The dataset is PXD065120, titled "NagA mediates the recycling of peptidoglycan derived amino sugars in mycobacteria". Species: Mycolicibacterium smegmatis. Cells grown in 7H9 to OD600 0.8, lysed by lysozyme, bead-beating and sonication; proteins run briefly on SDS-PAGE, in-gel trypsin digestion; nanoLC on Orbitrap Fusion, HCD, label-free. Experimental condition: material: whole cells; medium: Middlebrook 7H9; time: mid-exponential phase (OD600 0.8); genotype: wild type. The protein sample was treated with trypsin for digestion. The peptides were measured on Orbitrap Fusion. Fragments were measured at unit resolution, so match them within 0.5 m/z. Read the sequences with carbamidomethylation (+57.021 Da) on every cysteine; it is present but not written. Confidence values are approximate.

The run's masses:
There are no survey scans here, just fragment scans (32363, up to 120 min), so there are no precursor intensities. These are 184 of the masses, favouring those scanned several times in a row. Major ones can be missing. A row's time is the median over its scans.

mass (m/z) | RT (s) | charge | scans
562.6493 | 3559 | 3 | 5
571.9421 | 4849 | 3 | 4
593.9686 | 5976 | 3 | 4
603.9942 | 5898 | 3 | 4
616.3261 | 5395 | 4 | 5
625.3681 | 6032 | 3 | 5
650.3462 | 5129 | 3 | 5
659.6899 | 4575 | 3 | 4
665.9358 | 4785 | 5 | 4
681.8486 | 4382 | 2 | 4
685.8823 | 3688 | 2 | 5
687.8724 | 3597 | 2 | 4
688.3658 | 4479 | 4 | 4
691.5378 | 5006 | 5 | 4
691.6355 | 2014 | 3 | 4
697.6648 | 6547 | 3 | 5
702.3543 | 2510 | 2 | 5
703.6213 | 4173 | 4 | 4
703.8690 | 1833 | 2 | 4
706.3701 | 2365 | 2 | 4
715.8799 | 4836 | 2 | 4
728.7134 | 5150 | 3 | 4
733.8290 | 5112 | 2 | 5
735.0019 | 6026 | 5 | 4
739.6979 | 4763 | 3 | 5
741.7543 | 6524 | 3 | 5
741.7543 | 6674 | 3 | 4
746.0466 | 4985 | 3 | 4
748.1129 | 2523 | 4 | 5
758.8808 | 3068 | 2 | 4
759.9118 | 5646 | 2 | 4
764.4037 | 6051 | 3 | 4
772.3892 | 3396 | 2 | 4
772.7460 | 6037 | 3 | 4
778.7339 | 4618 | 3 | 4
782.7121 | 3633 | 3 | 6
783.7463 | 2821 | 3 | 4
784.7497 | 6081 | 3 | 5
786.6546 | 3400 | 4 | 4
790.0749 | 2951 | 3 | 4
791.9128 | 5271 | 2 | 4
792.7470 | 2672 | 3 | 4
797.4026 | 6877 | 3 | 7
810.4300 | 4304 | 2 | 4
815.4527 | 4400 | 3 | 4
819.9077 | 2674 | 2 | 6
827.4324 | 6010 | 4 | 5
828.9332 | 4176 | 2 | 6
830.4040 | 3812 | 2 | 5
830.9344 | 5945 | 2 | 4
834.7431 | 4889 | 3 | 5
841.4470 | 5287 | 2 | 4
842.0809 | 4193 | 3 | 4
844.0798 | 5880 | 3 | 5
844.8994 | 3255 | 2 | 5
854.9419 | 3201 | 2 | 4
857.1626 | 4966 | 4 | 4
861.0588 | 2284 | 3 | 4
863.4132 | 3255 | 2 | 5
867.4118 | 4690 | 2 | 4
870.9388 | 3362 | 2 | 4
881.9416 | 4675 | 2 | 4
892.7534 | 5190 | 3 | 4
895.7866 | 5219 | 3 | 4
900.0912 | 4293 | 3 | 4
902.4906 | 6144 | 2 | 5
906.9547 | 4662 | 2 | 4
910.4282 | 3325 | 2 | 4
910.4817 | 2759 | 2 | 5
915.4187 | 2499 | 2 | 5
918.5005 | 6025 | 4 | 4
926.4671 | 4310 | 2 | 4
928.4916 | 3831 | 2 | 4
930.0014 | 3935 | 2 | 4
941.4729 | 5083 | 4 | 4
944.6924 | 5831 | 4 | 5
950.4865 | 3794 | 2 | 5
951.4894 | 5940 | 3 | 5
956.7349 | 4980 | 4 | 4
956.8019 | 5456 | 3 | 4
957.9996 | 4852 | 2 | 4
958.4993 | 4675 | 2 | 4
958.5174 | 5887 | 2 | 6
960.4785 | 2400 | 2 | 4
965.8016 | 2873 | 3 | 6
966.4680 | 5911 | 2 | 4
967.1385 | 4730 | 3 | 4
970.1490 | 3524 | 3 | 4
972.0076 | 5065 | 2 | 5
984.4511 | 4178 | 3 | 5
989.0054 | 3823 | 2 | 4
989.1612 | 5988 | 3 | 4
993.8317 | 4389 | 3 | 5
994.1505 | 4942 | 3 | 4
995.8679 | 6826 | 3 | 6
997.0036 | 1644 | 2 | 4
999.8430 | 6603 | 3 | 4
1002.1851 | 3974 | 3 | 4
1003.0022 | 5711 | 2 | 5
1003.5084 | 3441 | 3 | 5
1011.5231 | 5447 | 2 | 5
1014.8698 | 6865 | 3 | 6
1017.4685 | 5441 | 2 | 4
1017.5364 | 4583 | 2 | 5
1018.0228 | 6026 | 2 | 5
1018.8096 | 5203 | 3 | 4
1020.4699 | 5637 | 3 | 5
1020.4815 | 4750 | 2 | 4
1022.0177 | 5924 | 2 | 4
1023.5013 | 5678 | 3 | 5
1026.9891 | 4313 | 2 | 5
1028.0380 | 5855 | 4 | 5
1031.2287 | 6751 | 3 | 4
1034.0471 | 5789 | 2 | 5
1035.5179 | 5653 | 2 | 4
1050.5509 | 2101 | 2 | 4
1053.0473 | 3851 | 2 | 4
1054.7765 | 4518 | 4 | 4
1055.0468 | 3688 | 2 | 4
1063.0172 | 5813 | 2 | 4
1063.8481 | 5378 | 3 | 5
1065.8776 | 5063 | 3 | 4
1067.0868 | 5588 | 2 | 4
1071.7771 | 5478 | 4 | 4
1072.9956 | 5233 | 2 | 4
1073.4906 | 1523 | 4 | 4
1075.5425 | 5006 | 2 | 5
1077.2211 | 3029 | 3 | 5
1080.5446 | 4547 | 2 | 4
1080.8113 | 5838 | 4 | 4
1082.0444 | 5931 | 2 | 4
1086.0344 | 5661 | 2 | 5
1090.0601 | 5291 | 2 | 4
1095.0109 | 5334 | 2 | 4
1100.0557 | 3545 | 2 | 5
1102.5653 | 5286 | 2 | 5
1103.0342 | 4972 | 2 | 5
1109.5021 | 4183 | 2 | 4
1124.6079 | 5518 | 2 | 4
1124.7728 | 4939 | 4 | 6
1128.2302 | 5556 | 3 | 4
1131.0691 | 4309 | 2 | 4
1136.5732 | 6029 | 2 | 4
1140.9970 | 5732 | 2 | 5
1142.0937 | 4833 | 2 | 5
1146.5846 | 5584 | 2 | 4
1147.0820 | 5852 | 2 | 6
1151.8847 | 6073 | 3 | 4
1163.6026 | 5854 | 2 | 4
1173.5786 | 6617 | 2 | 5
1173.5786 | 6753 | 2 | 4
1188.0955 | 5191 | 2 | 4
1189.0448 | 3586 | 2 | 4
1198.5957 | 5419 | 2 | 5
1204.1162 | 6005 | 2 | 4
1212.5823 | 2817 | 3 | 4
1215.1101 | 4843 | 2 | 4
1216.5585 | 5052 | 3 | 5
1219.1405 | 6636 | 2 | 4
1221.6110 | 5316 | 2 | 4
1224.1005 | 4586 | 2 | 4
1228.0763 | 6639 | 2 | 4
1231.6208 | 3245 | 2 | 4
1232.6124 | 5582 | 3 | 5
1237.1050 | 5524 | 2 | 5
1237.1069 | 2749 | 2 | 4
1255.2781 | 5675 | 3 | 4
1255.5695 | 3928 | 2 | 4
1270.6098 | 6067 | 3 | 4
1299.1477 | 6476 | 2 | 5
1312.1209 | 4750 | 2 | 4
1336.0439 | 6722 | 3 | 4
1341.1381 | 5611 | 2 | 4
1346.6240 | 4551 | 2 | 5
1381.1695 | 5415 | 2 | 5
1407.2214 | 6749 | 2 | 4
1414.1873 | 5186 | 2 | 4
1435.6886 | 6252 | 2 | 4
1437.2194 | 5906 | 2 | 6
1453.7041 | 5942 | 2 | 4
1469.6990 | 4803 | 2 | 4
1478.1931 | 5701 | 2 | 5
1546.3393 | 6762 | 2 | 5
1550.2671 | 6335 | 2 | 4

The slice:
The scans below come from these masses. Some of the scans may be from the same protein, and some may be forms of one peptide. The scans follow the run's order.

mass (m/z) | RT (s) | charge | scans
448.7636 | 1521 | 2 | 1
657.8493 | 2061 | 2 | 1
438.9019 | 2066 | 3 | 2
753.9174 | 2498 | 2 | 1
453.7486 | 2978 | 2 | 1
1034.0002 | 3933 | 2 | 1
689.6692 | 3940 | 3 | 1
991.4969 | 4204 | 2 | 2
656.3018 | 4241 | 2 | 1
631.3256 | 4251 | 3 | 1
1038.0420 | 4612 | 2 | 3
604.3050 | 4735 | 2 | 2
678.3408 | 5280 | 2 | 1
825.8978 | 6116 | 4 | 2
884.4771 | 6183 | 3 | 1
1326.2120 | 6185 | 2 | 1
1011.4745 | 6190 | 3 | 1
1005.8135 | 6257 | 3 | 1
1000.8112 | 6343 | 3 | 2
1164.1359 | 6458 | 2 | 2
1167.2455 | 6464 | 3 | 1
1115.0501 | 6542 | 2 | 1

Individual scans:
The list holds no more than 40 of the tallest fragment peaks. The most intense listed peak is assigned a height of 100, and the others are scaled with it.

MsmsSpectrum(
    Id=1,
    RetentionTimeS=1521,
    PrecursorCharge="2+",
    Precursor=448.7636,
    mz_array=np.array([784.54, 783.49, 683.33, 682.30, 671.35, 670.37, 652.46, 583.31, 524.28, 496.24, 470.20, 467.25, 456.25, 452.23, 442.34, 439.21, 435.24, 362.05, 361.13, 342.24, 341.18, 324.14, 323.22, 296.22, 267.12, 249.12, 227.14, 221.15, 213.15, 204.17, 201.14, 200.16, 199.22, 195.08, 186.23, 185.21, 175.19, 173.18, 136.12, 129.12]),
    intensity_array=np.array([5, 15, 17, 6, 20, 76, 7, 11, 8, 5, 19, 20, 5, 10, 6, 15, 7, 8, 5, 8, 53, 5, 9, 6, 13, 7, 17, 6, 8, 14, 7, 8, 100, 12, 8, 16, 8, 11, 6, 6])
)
Fragment annotation: 204.17 -> y_2 +GK, 341.18 -> y_3 +H, 470.20 -> y_4 +E, 583.31 -> y_5 +I, 670.37 -> y_6 +S, 783.49 -> y_7 +L, 227.14 -> b_2 +LL, 129.12 -> y_1-H2O, 323.22 -> y_3-H2O, 452.23 -> y_4-H2O, 652.46 -> y_6-H2O, 296.22 -> b_3-H2O, 199.22 -> a_2, 671.35 -> y_6 isotope, 784.54 -> y_7 isotope
Top hit: LLSIEHGK, 99%

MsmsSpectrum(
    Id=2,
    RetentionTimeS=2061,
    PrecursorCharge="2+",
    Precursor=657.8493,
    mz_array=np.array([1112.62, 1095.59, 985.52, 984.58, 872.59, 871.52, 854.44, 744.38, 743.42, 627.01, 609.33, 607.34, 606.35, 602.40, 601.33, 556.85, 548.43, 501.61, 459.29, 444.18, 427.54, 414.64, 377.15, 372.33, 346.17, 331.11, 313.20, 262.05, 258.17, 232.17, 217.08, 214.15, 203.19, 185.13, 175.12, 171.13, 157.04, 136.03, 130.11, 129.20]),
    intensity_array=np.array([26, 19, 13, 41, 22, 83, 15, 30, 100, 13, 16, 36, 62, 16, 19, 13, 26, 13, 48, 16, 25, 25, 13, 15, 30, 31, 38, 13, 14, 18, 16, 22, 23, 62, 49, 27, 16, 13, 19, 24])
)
Fragment annotation: 232.17 -> y_2 +GR, 346.17 -> y_3 +N, 459.29 -> y_4 +I, 606.35 -> y_5 +F, 743.42 -> y_6 +H, 372.33 -> y_6++, 871.52 -> y_7 +Q, 984.58 -> y_8 +I, 1112.62 -> y_9 +Q, 556.85 -> y_9++, 203.19 -> b_2 +TT, 331.11 -> b_3 +Q, 444.18 -> b_4 +I, 157.04 -> y_1-H2O, 214.15 -> y_2-H2O, 854.44 -> y_7-NH3, 1095.59 -> y_9-NH3, 185.13 -> b_2-H2O, 313.20 -> b_3-H2O, 175.12 -> y_1 or a_2, 744.38 -> y_6 isotope, 872.59 -> y_7 isotope, 985.52 -> y_8 isotope
Top hit: TTQIQHFINGR, 99%

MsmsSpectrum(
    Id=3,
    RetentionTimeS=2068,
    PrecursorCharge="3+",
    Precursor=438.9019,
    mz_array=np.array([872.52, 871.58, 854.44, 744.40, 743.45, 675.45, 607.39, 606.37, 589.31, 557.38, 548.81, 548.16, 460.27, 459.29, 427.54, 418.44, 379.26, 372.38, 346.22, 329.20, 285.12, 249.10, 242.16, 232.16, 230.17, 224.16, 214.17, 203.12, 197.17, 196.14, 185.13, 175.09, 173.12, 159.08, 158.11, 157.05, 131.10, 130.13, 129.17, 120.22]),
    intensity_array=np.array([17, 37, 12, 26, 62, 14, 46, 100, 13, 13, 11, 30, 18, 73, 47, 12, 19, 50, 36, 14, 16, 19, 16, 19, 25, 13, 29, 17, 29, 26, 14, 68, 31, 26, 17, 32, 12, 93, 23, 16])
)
The same neutral mass as scan 2, at another charge and at about the same time. Shared peaks include scan 2's b_2, y_2, y_3, y_4, y_5, y_6, y_6++ and y_7.
Fragment annotation: 232.16 -> y_2 +GR, 346.22 -> y_3 +N, 459.29 -> y_4 +I, 230.17 -> y_4++, 606.37 -> y_5 +F, 743.45 -> y_6 +H, 372.38 -> y_6++, 871.58 -> y_7 +Q, 203.12 -> b_2 +TT, 157.05 -> y_1-H2O, 214.17 -> y_2-H2O, 589.31 -> y_5-NH3, 854.44 -> y_7-NH3, 185.13 -> b_2-H2O, 175.09 -> y_1 or a_2, 329.20 -> y_3-NH3 or y_8+++, 120.22 -> F immonium, 460.27 -> y_4 isotope, 744.40 -> y_6 isotope, 872.52 -> y_7 isotope
Top hit: TTQIQHFINGR, 99%

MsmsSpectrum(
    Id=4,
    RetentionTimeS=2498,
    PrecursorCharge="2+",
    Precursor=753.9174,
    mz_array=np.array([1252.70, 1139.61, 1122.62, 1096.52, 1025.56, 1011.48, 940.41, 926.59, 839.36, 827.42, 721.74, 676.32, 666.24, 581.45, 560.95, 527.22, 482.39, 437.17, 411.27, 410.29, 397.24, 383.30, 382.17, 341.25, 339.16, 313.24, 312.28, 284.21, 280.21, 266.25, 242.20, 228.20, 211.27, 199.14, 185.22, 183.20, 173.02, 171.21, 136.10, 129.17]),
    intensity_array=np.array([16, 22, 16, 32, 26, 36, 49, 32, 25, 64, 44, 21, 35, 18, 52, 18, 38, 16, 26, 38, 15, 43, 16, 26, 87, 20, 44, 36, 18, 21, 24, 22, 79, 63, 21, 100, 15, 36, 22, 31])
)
Fragment annotation: 284.21 -> y_2 +HK, 527.22 -> y_5 +DGA, 827.42 -> y_8 +GNE, 926.59 -> y_9 +V, 1025.56 -> y_10 +V, 1096.52 -> y_11 +A, 199.14 -> b_2 +VV, 312.28 -> b_3 +L, 482.39 -> b_5 +VA, 581.45 -> b_6 +V, 129.17 -> y_1-H2O, 266.25 -> y_2-H2O, 171.21 -> a_2, 383.30 -> a_4
Top hit: VVLVAVVGNEDGAHK, 99%

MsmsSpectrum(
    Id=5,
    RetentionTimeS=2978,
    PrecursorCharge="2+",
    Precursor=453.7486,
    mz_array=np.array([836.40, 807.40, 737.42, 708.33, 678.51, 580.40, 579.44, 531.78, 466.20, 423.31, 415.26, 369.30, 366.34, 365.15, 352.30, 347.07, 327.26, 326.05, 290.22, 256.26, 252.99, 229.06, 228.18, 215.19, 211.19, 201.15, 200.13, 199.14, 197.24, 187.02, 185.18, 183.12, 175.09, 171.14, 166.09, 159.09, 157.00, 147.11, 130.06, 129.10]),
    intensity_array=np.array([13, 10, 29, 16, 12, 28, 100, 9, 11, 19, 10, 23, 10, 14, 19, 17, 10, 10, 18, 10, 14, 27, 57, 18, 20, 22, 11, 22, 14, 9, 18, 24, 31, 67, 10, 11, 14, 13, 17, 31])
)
Fragment annotation: 175.09 -> y_1 +R, 708.33 -> y_6, 807.40 -> y_7 +V, 199.14 -> b_2 +VV, 157.00 -> y_1-H2O, 171.14 -> a_2
Top hit: VVMMITGR, 40%

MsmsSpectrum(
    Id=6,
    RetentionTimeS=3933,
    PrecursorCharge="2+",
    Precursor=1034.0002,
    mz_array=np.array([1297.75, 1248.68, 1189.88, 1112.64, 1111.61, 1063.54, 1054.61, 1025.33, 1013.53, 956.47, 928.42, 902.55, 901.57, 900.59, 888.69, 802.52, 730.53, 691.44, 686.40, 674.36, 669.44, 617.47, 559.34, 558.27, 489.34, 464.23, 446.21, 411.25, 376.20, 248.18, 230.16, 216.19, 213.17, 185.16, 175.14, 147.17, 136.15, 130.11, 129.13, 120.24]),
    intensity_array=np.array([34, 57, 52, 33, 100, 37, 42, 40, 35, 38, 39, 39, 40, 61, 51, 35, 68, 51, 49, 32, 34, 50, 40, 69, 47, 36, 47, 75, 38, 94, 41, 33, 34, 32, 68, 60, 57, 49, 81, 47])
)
Fragment annotation: 147.17 -> y_1 +K, 248.18 -> y_2 +T, 411.25 -> y_3 +Y, 558.27 -> y_4 +F, 686.40 -> y_5 +Q, 1054.61 -> y_9, 1111.61 -> y_10 +G, 1248.68 -> y_11 +H, 802.52 -> y_14++ +LNQ, 888.69 -> y_16++ +GD, 464.23 -> b_5, 691.44 -> b_7 +LN, 956.47 -> b_9 +QH, 1013.53 -> b_10 +G, 129.13 -> y_1-H2O, 446.21 -> b_5-H2O, 674.36 -> b_7-NH3, 1025.33 -> parent-H2O++, 120.24 -> F immonium, 136.15 -> Y immonium, 1112.64 -> y_10 isotope
Top hit: SGFGDLNQHGPASIQFYTK, 99%

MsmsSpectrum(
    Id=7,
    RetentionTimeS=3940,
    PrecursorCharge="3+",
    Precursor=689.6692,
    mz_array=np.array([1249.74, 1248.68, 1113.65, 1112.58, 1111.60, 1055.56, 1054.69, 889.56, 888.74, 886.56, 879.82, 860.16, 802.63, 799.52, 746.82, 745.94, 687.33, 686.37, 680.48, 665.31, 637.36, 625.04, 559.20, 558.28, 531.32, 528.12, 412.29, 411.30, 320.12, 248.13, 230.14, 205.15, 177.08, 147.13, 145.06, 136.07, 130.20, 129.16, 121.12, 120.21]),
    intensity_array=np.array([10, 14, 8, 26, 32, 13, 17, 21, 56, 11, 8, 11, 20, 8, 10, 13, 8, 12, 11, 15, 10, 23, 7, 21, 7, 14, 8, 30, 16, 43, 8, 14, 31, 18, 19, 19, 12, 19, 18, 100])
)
Same neutral mass as scan 6, at another charge and at about the same time. The peaks in common include scan 6's y_3, y_4, y_5, y_9, y_10, y_11, y_14++ and y_16++.
Fragment annotation: 147.13 -> y_1 +K, 248.13 -> y_2 +T, 411.30 -> y_3 +Y, 558.28 -> y_4 +F, 686.37 -> y_5 +Q, 799.52 -> y_6 +I, 886.56 -> y_7 +S, 1054.69 -> y_9 +PA, 528.12 -> y_9++, 1111.60 -> y_10 +G, 1248.68 -> y_11 +H, 625.04 -> y_11++, 745.94 -> y_13++ +NQ, 802.63 -> y_14++ +L, 860.16 -> y_15++ +D, 888.74 -> y_16++ +G, 145.06 -> b_2 +SG, 129.16 -> y_1-H2O, 230.14 -> y_2-H2O, 120.21 -> F immonium, 136.07 -> Y immonium, 412.29 -> y_3 isotope, 1055.56 -> y_9 isotope, 1112.58 -> y_10 isotope, 1249.74 -> y_11 isotope
Top hit: SGFGDLNQHGPASIQFYTK, 99%

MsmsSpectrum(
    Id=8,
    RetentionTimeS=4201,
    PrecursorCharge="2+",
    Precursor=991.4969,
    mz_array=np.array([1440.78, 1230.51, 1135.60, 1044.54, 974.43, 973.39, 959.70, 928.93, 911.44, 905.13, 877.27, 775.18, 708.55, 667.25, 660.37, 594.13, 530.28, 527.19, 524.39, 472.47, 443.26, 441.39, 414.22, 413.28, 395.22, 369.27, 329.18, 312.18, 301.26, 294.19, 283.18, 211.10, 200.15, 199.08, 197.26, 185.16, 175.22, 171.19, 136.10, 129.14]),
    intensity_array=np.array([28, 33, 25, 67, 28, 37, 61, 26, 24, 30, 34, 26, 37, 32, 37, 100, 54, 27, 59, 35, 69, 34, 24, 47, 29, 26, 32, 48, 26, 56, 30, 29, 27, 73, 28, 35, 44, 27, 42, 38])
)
Fragment annotation: 443.26 -> y_4, 530.28 -> y_5 +S, 973.39 -> y_9, 1044.54 -> y_10 +A, 1230.51 -> y_11 +W, 1440.78 -> y_13 +PL, 199.08 -> b_2 +TP, 312.18 -> b_3 +L, 413.28 -> b_4 +T, 129.14 -> y_1-H2O, 329.18 -> y_3-NH3, 294.19 -> b_3-H2O, 395.22 -> b_4-H2O, 171.19 -> a_2, 974.43 -> y_9 isotope
Top hit: TPLTEPLWAEQADSPQAK, 99%

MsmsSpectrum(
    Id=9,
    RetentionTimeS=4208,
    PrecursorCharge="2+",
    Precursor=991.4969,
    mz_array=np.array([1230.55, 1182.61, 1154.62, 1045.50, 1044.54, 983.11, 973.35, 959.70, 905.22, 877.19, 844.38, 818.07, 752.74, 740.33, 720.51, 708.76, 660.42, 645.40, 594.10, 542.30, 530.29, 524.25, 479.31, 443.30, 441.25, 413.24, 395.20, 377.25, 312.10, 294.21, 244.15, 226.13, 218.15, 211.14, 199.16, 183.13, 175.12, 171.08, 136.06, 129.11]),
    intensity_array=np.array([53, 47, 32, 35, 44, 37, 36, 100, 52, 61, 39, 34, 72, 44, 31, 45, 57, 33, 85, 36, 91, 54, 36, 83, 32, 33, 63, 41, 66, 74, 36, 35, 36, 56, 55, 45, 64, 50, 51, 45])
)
Same precursor as scan 8 and at about the same time. Shared peaks include scan 8's b_2, b_3, b_4, y_4, y_5, y_9, y_10 and y_11.
Fragment annotation: 218.15 -> y_2 +AK, 443.30 -> y_4 +PQ, 530.29 -> y_5 +S, 645.40 -> y_6 +D, 844.38 -> y_8 +QA, 973.35 -> y_9 +E, 1044.54 -> y_10 +A, 1230.55 -> y_11 +W, 199.16 -> b_2 +TP, 312.10 -> b_3 +L, 413.24 -> b_4 +T, 542.30 -> b_5 +E, 129.11 -> y_1-H2O, 294.21 -> b_3-H2O, 171.08 -> a_2, 1045.50 -> y_10 isotope
Top hit: TPLTEPLWAEQADSPQAK, 99%

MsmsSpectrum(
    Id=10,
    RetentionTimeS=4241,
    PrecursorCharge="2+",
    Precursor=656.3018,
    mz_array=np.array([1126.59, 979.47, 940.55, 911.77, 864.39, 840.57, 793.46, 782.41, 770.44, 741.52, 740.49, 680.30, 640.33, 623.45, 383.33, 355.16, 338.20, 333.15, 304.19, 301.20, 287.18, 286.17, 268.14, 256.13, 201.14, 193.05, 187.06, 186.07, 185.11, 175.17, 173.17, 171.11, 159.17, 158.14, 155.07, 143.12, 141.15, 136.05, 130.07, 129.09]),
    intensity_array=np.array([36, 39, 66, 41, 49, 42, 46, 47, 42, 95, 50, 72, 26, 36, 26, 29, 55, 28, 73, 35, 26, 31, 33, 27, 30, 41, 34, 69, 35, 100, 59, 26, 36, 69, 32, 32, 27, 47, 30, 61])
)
Fragment annotation: 175.17 -> y_1 +R, 304.19 -> y_2 +E, 623.45 -> y_5 +GFD, 680.30 -> y_6 +G, 793.46 -> y_7 +I, 864.39 -> y_8 +A, 979.47 -> y_9 +D, 1126.59 -> y_10 +F, 186.07 -> b_2 +NA, 333.15 -> b_3 +F, 158.14 -> a_2
Top hit: NAFDAIGGFDER, 99%

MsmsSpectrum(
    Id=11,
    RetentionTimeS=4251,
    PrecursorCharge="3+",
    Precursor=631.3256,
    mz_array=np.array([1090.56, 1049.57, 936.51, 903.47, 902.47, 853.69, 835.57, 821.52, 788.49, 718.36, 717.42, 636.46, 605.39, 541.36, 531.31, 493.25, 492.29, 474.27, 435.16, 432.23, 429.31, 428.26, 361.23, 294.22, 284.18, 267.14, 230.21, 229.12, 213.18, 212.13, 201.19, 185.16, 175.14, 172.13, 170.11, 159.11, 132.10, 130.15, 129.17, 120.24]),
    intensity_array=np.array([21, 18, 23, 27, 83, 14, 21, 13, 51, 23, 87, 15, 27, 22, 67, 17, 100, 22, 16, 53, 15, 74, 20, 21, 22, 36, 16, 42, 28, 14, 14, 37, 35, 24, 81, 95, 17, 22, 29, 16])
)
Fragment annotation: 294.22 -> y_2 +M[Oxidation]K, 492.29 -> y_4 +PT, 605.39 -> y_5 +I, 853.69 -> y_16++, 284.18 -> b_2 +WP, 428.26 -> b_4 +SG, 541.36 -> b_5 +I, 129.17 -> y_1-H2O, 474.27 -> y_4-H2O, 120.24 -> F immonium, 159.11 -> W immonium, 429.31 -> b_4 isotope, 493.25 -> y_4 isotope
Top hit: WPSGIKDGAEFVIPTM[Oxidation]K, 90%

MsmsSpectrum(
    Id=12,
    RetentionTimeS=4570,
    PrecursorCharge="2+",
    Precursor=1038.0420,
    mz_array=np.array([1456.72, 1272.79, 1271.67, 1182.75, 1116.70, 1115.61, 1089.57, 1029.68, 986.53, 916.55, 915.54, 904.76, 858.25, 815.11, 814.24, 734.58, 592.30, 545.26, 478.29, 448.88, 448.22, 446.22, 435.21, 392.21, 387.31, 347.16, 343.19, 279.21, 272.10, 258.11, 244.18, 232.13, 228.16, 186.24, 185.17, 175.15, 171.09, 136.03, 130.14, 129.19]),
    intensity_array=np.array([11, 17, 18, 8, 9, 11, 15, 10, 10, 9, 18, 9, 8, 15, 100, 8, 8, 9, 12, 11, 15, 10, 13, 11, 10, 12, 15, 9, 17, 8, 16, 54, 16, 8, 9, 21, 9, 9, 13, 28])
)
Fragment annotation: 175.15 -> y_1 +R, 232.13 -> y_2 +G, 347.16 -> y_3 +D, 446.22 -> y_4 +V, 545.26 -> y_5 +V, 915.54 -> y_9, 986.53 -> y_10 +A, 1115.61 -> y_11 +E, 1271.67 -> y_13 +GV, 1456.72 -> y_15 +GQ, 228.16 -> b_2 +VK, 343.19 -> b_3 +D, 1089.57 -> b_10, 478.29 -> a_4, 136.03 -> Y immonium, 916.55 -> y_9 isotope, 1116.70 -> y_11 isotope, 1272.79 -> y_13 isotope
Top hit: VKDYIGQGVEAGAELVVDGR, 99%

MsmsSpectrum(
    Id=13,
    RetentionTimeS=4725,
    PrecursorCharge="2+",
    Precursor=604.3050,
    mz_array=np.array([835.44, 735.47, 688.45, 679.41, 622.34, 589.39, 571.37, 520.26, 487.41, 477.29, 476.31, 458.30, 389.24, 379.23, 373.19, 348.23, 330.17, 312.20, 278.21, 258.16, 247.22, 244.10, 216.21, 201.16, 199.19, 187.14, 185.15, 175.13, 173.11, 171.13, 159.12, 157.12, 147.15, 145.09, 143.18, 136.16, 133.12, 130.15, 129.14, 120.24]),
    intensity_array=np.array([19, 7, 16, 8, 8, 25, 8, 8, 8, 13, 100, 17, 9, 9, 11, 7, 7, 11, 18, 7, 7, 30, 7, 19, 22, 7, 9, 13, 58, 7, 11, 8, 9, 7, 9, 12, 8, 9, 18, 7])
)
Fragment annotation: 147.15 -> y_1 +K, 278.21 -> y_2 +M, 379.23 -> y_3 +T, 476.31 -> y_4 +P, 589.39 -> y_5 +I, 688.45 -> y_6 +V, 835.44 -> y_7 +F, 173.11 -> b_2 +DG, 244.10 -> b_3 +A, 373.19 -> b_4 +E, 520.26 -> b_5 +F, 129.14 -> y_1-H2O, 458.30 -> y_4-H2O, 571.37 -> y_5-H2O, 145.09 -> a_2, 216.21 -> a_3, 120.24 -> F immonium, 477.29 -> y_4 isotope
Top hit: DGAEFVIPTMK, 99%

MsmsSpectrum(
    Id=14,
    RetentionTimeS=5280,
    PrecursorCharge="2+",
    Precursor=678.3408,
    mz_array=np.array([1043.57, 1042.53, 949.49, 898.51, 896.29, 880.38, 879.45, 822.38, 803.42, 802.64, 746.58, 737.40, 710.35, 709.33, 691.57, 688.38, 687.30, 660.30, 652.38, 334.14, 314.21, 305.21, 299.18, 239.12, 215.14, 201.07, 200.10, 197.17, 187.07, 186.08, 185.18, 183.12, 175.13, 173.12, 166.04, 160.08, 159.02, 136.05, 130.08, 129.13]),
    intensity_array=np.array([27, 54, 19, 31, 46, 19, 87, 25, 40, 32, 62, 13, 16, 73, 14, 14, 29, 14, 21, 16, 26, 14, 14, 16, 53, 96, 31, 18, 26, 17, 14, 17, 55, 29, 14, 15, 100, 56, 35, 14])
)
Fragment annotation: 175.13 -> y_1 +R, 652.38 -> y_5, 709.33 -> y_6 +G, 822.38 -> y_7 +I, 879.45 -> y_8 +G, 1042.53 -> y_9 +Y, 201.07 -> b_2 +AE, 314.21 -> b_3 +I, 305.21 -> y_2-NH3, 183.12 -> b_2-H2O, 173.12 -> a_2, 136.05 -> Y immonium, 159.02 -> W immonium, 710.35 -> y_6 isotope, 880.38 -> y_8 isotope, 1043.57 -> y_9 isotope
Top hit: AEIYGIGGSWFR, 99%

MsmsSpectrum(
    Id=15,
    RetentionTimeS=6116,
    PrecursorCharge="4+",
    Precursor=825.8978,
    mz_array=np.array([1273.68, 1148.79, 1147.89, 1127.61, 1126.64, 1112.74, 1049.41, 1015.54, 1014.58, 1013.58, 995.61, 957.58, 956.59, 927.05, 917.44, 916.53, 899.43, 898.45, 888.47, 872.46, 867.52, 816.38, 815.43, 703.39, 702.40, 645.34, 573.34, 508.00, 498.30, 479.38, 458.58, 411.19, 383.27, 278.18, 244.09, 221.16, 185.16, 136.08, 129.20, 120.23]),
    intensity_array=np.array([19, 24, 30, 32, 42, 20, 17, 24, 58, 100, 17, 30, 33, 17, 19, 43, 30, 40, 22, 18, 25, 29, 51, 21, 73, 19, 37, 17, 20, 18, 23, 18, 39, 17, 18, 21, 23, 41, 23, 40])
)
Fragment annotation: 383.27 -> y_3 +HVK, 498.30 -> y_4 +D, 645.34 -> y_5 +F, 956.59 -> y_8 +PTL, 1013.58 -> y_9 +G, 1126.64 -> y_10 +I, 1273.68 -> y_11 +F, 573.34 -> b_5, 702.40 -> b_6 +E, 815.43 -> b_7 +L, 916.53 -> b_8 +T, 129.20 -> y_1-H2O, 898.45 -> b_8-H2O, 888.47 -> a_8 or y_16-NH3++, 995.61 -> y_9-H2O or y_18-H2O++, 120.23 -> F immonium, 136.08 -> Y immonium, 703.39 -> b_6 isotope, 816.38 -> b_7 isotope, 917.44 -> b_8 isotope, 1127.61 -> y_10 isotope
Top hit: ERATDELTFDDQSLEGGYFIGPTLFDHVK, 90%

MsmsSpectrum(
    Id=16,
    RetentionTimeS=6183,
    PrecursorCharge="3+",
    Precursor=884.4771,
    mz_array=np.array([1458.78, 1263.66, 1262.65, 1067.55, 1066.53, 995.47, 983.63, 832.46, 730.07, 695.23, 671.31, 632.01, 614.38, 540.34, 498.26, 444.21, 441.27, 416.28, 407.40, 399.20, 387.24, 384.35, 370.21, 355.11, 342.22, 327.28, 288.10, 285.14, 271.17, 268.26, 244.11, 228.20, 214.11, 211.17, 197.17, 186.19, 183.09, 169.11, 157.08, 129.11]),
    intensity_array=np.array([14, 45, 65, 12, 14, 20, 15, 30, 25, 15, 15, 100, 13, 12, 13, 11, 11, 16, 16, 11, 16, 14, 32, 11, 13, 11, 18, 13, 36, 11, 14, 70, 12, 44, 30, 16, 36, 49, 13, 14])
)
Fragment annotation: 832.46 -> y_7, 995.47 -> y_8 +Y, 1066.53 -> y_9 +A, 1262.65 -> y_11 +PV, 632.01 -> y_11++, 1458.78 -> y_13 +PV, 730.07 -> y_13++, 228.20 -> b_2 +VQ, 327.28 -> b_3 +V, 384.35 -> b_4 +G, 614.38 -> b_6 +MV, 671.31 -> b_7 +G, 983.63 -> b_10 +VNV, 129.11 -> y_1-H2O, 211.17 -> b_2-NH3, 498.26 -> b_5-NH3 or y_8++, 695.23 -> y_6 or b_14++, 1067.55 -> y_9 isotope, 1263.66 -> y_11 isotope
Top hit: VQVGMVGVNVPIPVPVAYHTFGGWK, 99%

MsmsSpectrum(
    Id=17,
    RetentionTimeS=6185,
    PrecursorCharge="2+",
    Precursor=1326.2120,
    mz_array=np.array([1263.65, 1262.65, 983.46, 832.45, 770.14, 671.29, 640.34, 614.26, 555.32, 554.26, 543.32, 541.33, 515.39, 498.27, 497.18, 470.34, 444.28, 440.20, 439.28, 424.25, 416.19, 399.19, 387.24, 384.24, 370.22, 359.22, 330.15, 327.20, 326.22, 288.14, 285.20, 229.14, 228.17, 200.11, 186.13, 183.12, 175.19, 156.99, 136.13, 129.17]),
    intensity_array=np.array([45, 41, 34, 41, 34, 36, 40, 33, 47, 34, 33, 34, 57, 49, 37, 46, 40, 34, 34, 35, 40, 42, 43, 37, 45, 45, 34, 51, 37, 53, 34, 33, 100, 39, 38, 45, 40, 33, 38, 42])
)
The same neutral mass as scan 16, at another charge and at about the same time. Recurring here: that scan's b_2, b_3, b_4, b_6, b_7, b_10, y_7 and y_11.
Fragment annotation: 832.45 -> y_7, 1262.65 -> y_11, 228.17 -> b_2 +VQ, 327.20 -> b_3 +V, 384.24 -> b_4 +G, 515.39 -> b_5 +M, 614.26 -> b_6 +V, 671.29 -> b_7 +G, 983.46 -> b_10 +VNV, 129.17 -> y_1-H2O, 498.27 -> b_5-NH3, 200.11 -> a_2, 136.13 -> Y immonium
Top hit: VQVGMVGVNVPIPVPVAYHTFGGWK, 90%

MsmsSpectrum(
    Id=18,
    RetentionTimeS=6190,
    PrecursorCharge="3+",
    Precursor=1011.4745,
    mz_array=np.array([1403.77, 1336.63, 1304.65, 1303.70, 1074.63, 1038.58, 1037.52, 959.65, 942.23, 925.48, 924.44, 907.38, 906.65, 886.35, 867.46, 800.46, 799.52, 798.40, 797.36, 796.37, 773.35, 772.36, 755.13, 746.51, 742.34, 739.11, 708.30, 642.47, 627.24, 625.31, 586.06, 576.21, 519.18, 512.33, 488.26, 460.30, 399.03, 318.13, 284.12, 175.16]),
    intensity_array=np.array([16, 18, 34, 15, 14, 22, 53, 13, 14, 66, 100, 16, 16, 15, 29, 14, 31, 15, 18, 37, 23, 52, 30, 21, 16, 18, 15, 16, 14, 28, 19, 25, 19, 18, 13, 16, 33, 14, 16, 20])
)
Fragment annotation: 175.16 -> y_1 +R, 519.18 -> y_5, 576.21 -> y_6 +G, 796.37 -> y_8 +GY, 867.46 -> y_9 +A, 924.44 -> y_10 +G, 1037.52 -> y_11 +I, 512.33 -> b_4, 625.31 -> b_5 +I, 772.36 -> b_6 +M[Oxidation], 586.06 -> b_10++, 642.47 -> b_11++ +L, 799.52 -> b_14++ +DQA, 906.65 -> b_16++ +VD, 942.23 -> b_17++ +A, 907.38 -> y_10-NH3, 1074.63 -> b_20-H2O++, 399.03 -> b_3 or y_8++, 1336.63 -> y_14 or b_26++, 773.35 -> b_6 isotope, 797.36 -> y_8 isotope, 925.48 -> y_10 isotope, 1038.58 -> y_11 isotope
Top hit: NHM[Oxidation]IIM[Oxidation]PDADLDQAVDALIGAGYGSAGER, 99%

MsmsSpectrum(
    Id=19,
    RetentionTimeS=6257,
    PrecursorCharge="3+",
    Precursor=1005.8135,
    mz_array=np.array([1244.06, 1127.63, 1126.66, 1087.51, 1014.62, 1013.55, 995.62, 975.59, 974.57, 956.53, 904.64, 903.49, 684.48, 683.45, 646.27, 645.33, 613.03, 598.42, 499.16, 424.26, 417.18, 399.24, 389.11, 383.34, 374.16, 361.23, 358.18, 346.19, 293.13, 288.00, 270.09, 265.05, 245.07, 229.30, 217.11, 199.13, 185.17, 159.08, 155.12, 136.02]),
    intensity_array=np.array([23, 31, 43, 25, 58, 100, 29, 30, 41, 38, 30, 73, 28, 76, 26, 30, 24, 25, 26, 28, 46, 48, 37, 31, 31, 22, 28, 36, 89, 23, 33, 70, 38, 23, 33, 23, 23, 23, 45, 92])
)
Against scan 15, this peptide measures about 285.14 Da lighter. Recurring here: that scan's y_3, y_5, y_8, y_9 and y_10. Shifted by that mass: scan 15's b_5 to 288.00 (b_3 here), b_6 to 417.18 (b_4 here).
Fragment annotation: 383.34 -> y_3 +HVK, 645.33 -> y_5 +FD, 956.53 -> y_8 +PTL, 1013.55 -> y_9 +G, 1126.66 -> y_10 +I, 598.42 -> y_16+++, 1244.06 -> y_22++, 288.00 -> b_3 +ATD, 417.18 -> b_4 +E, 155.12 -> b_2-H2O, 270.09 -> b_3-H2O, 995.62 -> y_18-H2O++ or y_9-H2O, 136.02 -> Y immonium, 1014.62 -> y_9 isotope, 1127.63 -> y_10 isotope
Top hit: ATDELTFDDQSLEGGYFIGPTLFDHVK, 90%

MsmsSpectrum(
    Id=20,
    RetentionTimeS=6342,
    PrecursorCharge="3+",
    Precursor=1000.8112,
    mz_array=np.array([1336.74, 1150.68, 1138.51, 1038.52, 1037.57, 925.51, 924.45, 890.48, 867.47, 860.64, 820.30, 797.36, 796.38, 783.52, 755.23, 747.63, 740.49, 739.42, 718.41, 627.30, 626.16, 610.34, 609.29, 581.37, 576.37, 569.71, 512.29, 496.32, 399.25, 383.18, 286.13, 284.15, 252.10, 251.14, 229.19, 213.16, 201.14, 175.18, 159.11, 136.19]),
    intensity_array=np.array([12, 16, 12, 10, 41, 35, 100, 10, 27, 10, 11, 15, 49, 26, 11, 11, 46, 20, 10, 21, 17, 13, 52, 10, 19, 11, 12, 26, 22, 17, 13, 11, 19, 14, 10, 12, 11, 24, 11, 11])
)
Against scan 18, this peptide measures about 31.99 Da lighter. Recurring here: that scan's y_1, y_6, y_8, y_9, y_10 and y_11. Moved by the same mass, divided by the ion's charge: scan 18's b_6 to 740.49, b_10++ to 569.71, b_14++ to 783.52, b_16++ to 890.48.
Fragment annotation: 175.18 -> y_1 +R, 576.37 -> y_6, 739.42 -> y_7 +Y, 796.38 -> y_8 +G, 867.47 -> y_9 +A, 924.45 -> y_10 +G, 1037.57 -> y_11 +I, 1150.68 -> y_12 +L, 1336.74 -> y_14 +DA, 718.41 -> y_15++ +V, 252.10 -> b_2 +NH, 383.18 -> b_3 +M, 496.32 -> b_4 +I, 609.29 -> b_5 +I, 740.49 -> b_6 +M, 512.29 -> b_9++ +PDA, 1138.51 -> b_10 +D, 569.71 -> b_10++, 783.52 -> b_14++, 890.48 -> b_16++ +VD, 286.13 -> y_2-H2O, 581.37 -> a_5, 136.19 -> Y immonium, 610.34 -> b_5 isotope, 797.36 -> y_8 isotope, 925.51 -> y_10 isotope, 1038.52 -> y_11 isotope
Top hit: NHMIIMPDADLDQAVDALIGAGYGSAGER, 99%

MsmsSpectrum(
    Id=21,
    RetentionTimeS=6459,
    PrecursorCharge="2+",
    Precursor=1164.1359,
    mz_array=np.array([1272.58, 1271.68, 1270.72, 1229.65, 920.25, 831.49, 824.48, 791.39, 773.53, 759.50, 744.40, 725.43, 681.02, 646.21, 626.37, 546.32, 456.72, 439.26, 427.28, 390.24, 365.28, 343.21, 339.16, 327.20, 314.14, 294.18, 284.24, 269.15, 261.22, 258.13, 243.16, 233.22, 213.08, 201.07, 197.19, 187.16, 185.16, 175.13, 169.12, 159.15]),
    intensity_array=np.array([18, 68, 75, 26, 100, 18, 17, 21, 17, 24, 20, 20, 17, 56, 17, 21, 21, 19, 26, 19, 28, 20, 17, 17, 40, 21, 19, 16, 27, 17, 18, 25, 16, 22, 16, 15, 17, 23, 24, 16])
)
Fragment annotation: 546.32 -> y_5, 773.53 -> y_7 +QV, 1270.72 -> y_12, 185.16 -> b_2 +LA, 314.14 -> b_3 +E, 427.28 -> b_4 +L, 1271.68 -> y_12 isotope
Top hit: LAELFIEAGLPPGVFQVVQGDK, 90%

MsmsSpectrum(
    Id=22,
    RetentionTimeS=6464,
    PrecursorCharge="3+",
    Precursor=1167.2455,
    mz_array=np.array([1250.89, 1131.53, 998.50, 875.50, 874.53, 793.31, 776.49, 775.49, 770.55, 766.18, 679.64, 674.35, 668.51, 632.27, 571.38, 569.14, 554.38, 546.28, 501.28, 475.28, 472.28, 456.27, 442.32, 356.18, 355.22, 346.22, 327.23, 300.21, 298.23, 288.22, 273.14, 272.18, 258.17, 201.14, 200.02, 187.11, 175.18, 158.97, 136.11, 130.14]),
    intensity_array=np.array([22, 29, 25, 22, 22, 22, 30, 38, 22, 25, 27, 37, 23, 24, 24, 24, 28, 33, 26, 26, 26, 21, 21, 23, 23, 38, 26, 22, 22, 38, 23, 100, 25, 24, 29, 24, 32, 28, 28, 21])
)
Fragment annotation: 346.22 -> y_3 +AQK, 475.28 -> y_4 +E, 546.28 -> y_5 +A, 674.35 -> y_7 +GA, 775.49 -> y_8 +T, 874.53 -> y_9 +V, 1131.53 -> y_12 +DAA, 288.22 -> b_3 +TAD, 632.27 -> b_6 +VMN, 130.14 -> y_1-NH3, 258.17 -> y_2-NH3
Top hit: TADVMNPSTGEVQAQVLLASAADVDAAVTGAAEAQK, 90%

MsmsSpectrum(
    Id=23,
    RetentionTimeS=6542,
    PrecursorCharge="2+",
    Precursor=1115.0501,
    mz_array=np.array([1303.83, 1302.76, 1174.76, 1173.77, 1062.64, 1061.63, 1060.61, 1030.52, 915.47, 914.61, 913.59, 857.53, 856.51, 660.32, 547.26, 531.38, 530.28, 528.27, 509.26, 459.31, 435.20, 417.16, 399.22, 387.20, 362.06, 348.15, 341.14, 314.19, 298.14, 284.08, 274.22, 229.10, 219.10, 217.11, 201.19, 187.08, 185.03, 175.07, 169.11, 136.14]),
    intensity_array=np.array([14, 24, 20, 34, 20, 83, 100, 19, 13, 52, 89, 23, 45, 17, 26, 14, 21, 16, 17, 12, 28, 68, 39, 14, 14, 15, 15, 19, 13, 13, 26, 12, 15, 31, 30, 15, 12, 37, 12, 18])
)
Fragment annotation: 175.07 -> y_1 +R, 274.22 -> y_2 +V, 387.20 -> y_3 +I, 547.26 -> y_4 +C, 660.32 -> y_5 +L, 856.51 -> y_7 +PV, 913.59 -> y_8 +G, 1060.61 -> y_9 +F, 1173.77 -> y_10 +I, 1302.76 -> y_11 +E, 217.11 -> b_2 +TD, 348.15 -> b_3 +M, 435.20 -> b_4 +S, 417.16 -> b_4-H2O, 530.28 -> b_5-H2O or y_4-NH3, 136.14 -> Y immonium, 857.53 -> y_7 isotope, 914.61 -> y_8 isotope, 1061.63 -> y_9 isotope, 1174.76 -> y_10 isotope, 1303.83 -> y_11 isotope
Top hit: TDMSIYTDEIFGPVLCIVR, 99%

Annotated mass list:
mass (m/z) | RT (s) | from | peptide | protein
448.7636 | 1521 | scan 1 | LLSIEHGK | mmsA
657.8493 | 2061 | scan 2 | TTQIQHFINGR | mmsA
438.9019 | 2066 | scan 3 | TTQIQHFINGR | mmsA
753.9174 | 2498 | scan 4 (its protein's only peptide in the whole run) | VVLVAVVGNEDGAHK | NADPH-dependent FMN reductase-like domain-containing protein (A0QTA2) (rests on one peptide)
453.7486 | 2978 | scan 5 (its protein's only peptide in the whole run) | VVMMITGR (only a guess) | lysX, if the peptide is right (rests on one peptide)
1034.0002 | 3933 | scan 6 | SGFGDLNQHGPASIQFYTK | mmsA
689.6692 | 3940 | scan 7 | SGFGDLNQHGPASIQFYTK | mmsA
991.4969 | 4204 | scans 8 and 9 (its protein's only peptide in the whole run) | TPLTEPLWAEQADSPQAK | 3-oxoacyl-[acyl-carrier-protein] reductase MabA (A0QQ76) (rests on one peptide)
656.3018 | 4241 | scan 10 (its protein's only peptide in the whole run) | NAFDAIGGFDER | wbbL1 (rests on one peptide)
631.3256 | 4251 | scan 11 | WPSGIKDGAEFVIPTM[Oxidation]K | mmsA
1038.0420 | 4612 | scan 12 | VKDYIGQGVEAGAELVVDGR | mmsA
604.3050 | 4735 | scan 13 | DGAEFVIPTMK | mmsA
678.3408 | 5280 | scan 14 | AEIYGIGGSWFR | SnoaL-like domain-containing protein (I7GEZ8)
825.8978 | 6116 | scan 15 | ERATDELTFDDQSLEGGYFIGPTLFDHVK | mmsA
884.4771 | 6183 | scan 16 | VQVGMVGVNVPIPVPVAYHTFGGWK | mmsA
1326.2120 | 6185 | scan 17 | VQVGMVGVNVPIPVPVAYHTFGGWK | mmsA
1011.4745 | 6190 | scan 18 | NHM[Oxidation]IIM[Oxidation]PDADLDQAVDALIGAGYGSAGER | mmsA
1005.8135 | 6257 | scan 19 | ATDELTFDDQSLEGGYFIGPTLFDHVK | mmsA
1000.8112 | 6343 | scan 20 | NHMIIMPDADLDQAVDALIGAGYGSAGER | mmsA
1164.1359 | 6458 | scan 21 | LAELFIEAGLPPGVFQVVQGDK | mmsA
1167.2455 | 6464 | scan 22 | TADVMNPSTGEVQAQVLLASAADVDAAVTGAAEAQK | mmsA
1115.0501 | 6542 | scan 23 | TDMSIYTDEIFGPVLCIVR | mmsA

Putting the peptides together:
- Scans 1, 2, 3, 6, 7, 11, 12, 13, 15, 16, 17, 18, 19, 20, 21, 22 and 23: 13 peptides of methylmalonate-semialdehyde dehydrogenase (CoA acylating) (mmsA, I7F8Q0). These scans cover residues 2-12, 21-56, 87-94, 186-207, 253-281, 334-401, 438-462, 464-482 and 490-506 of its 506 residues.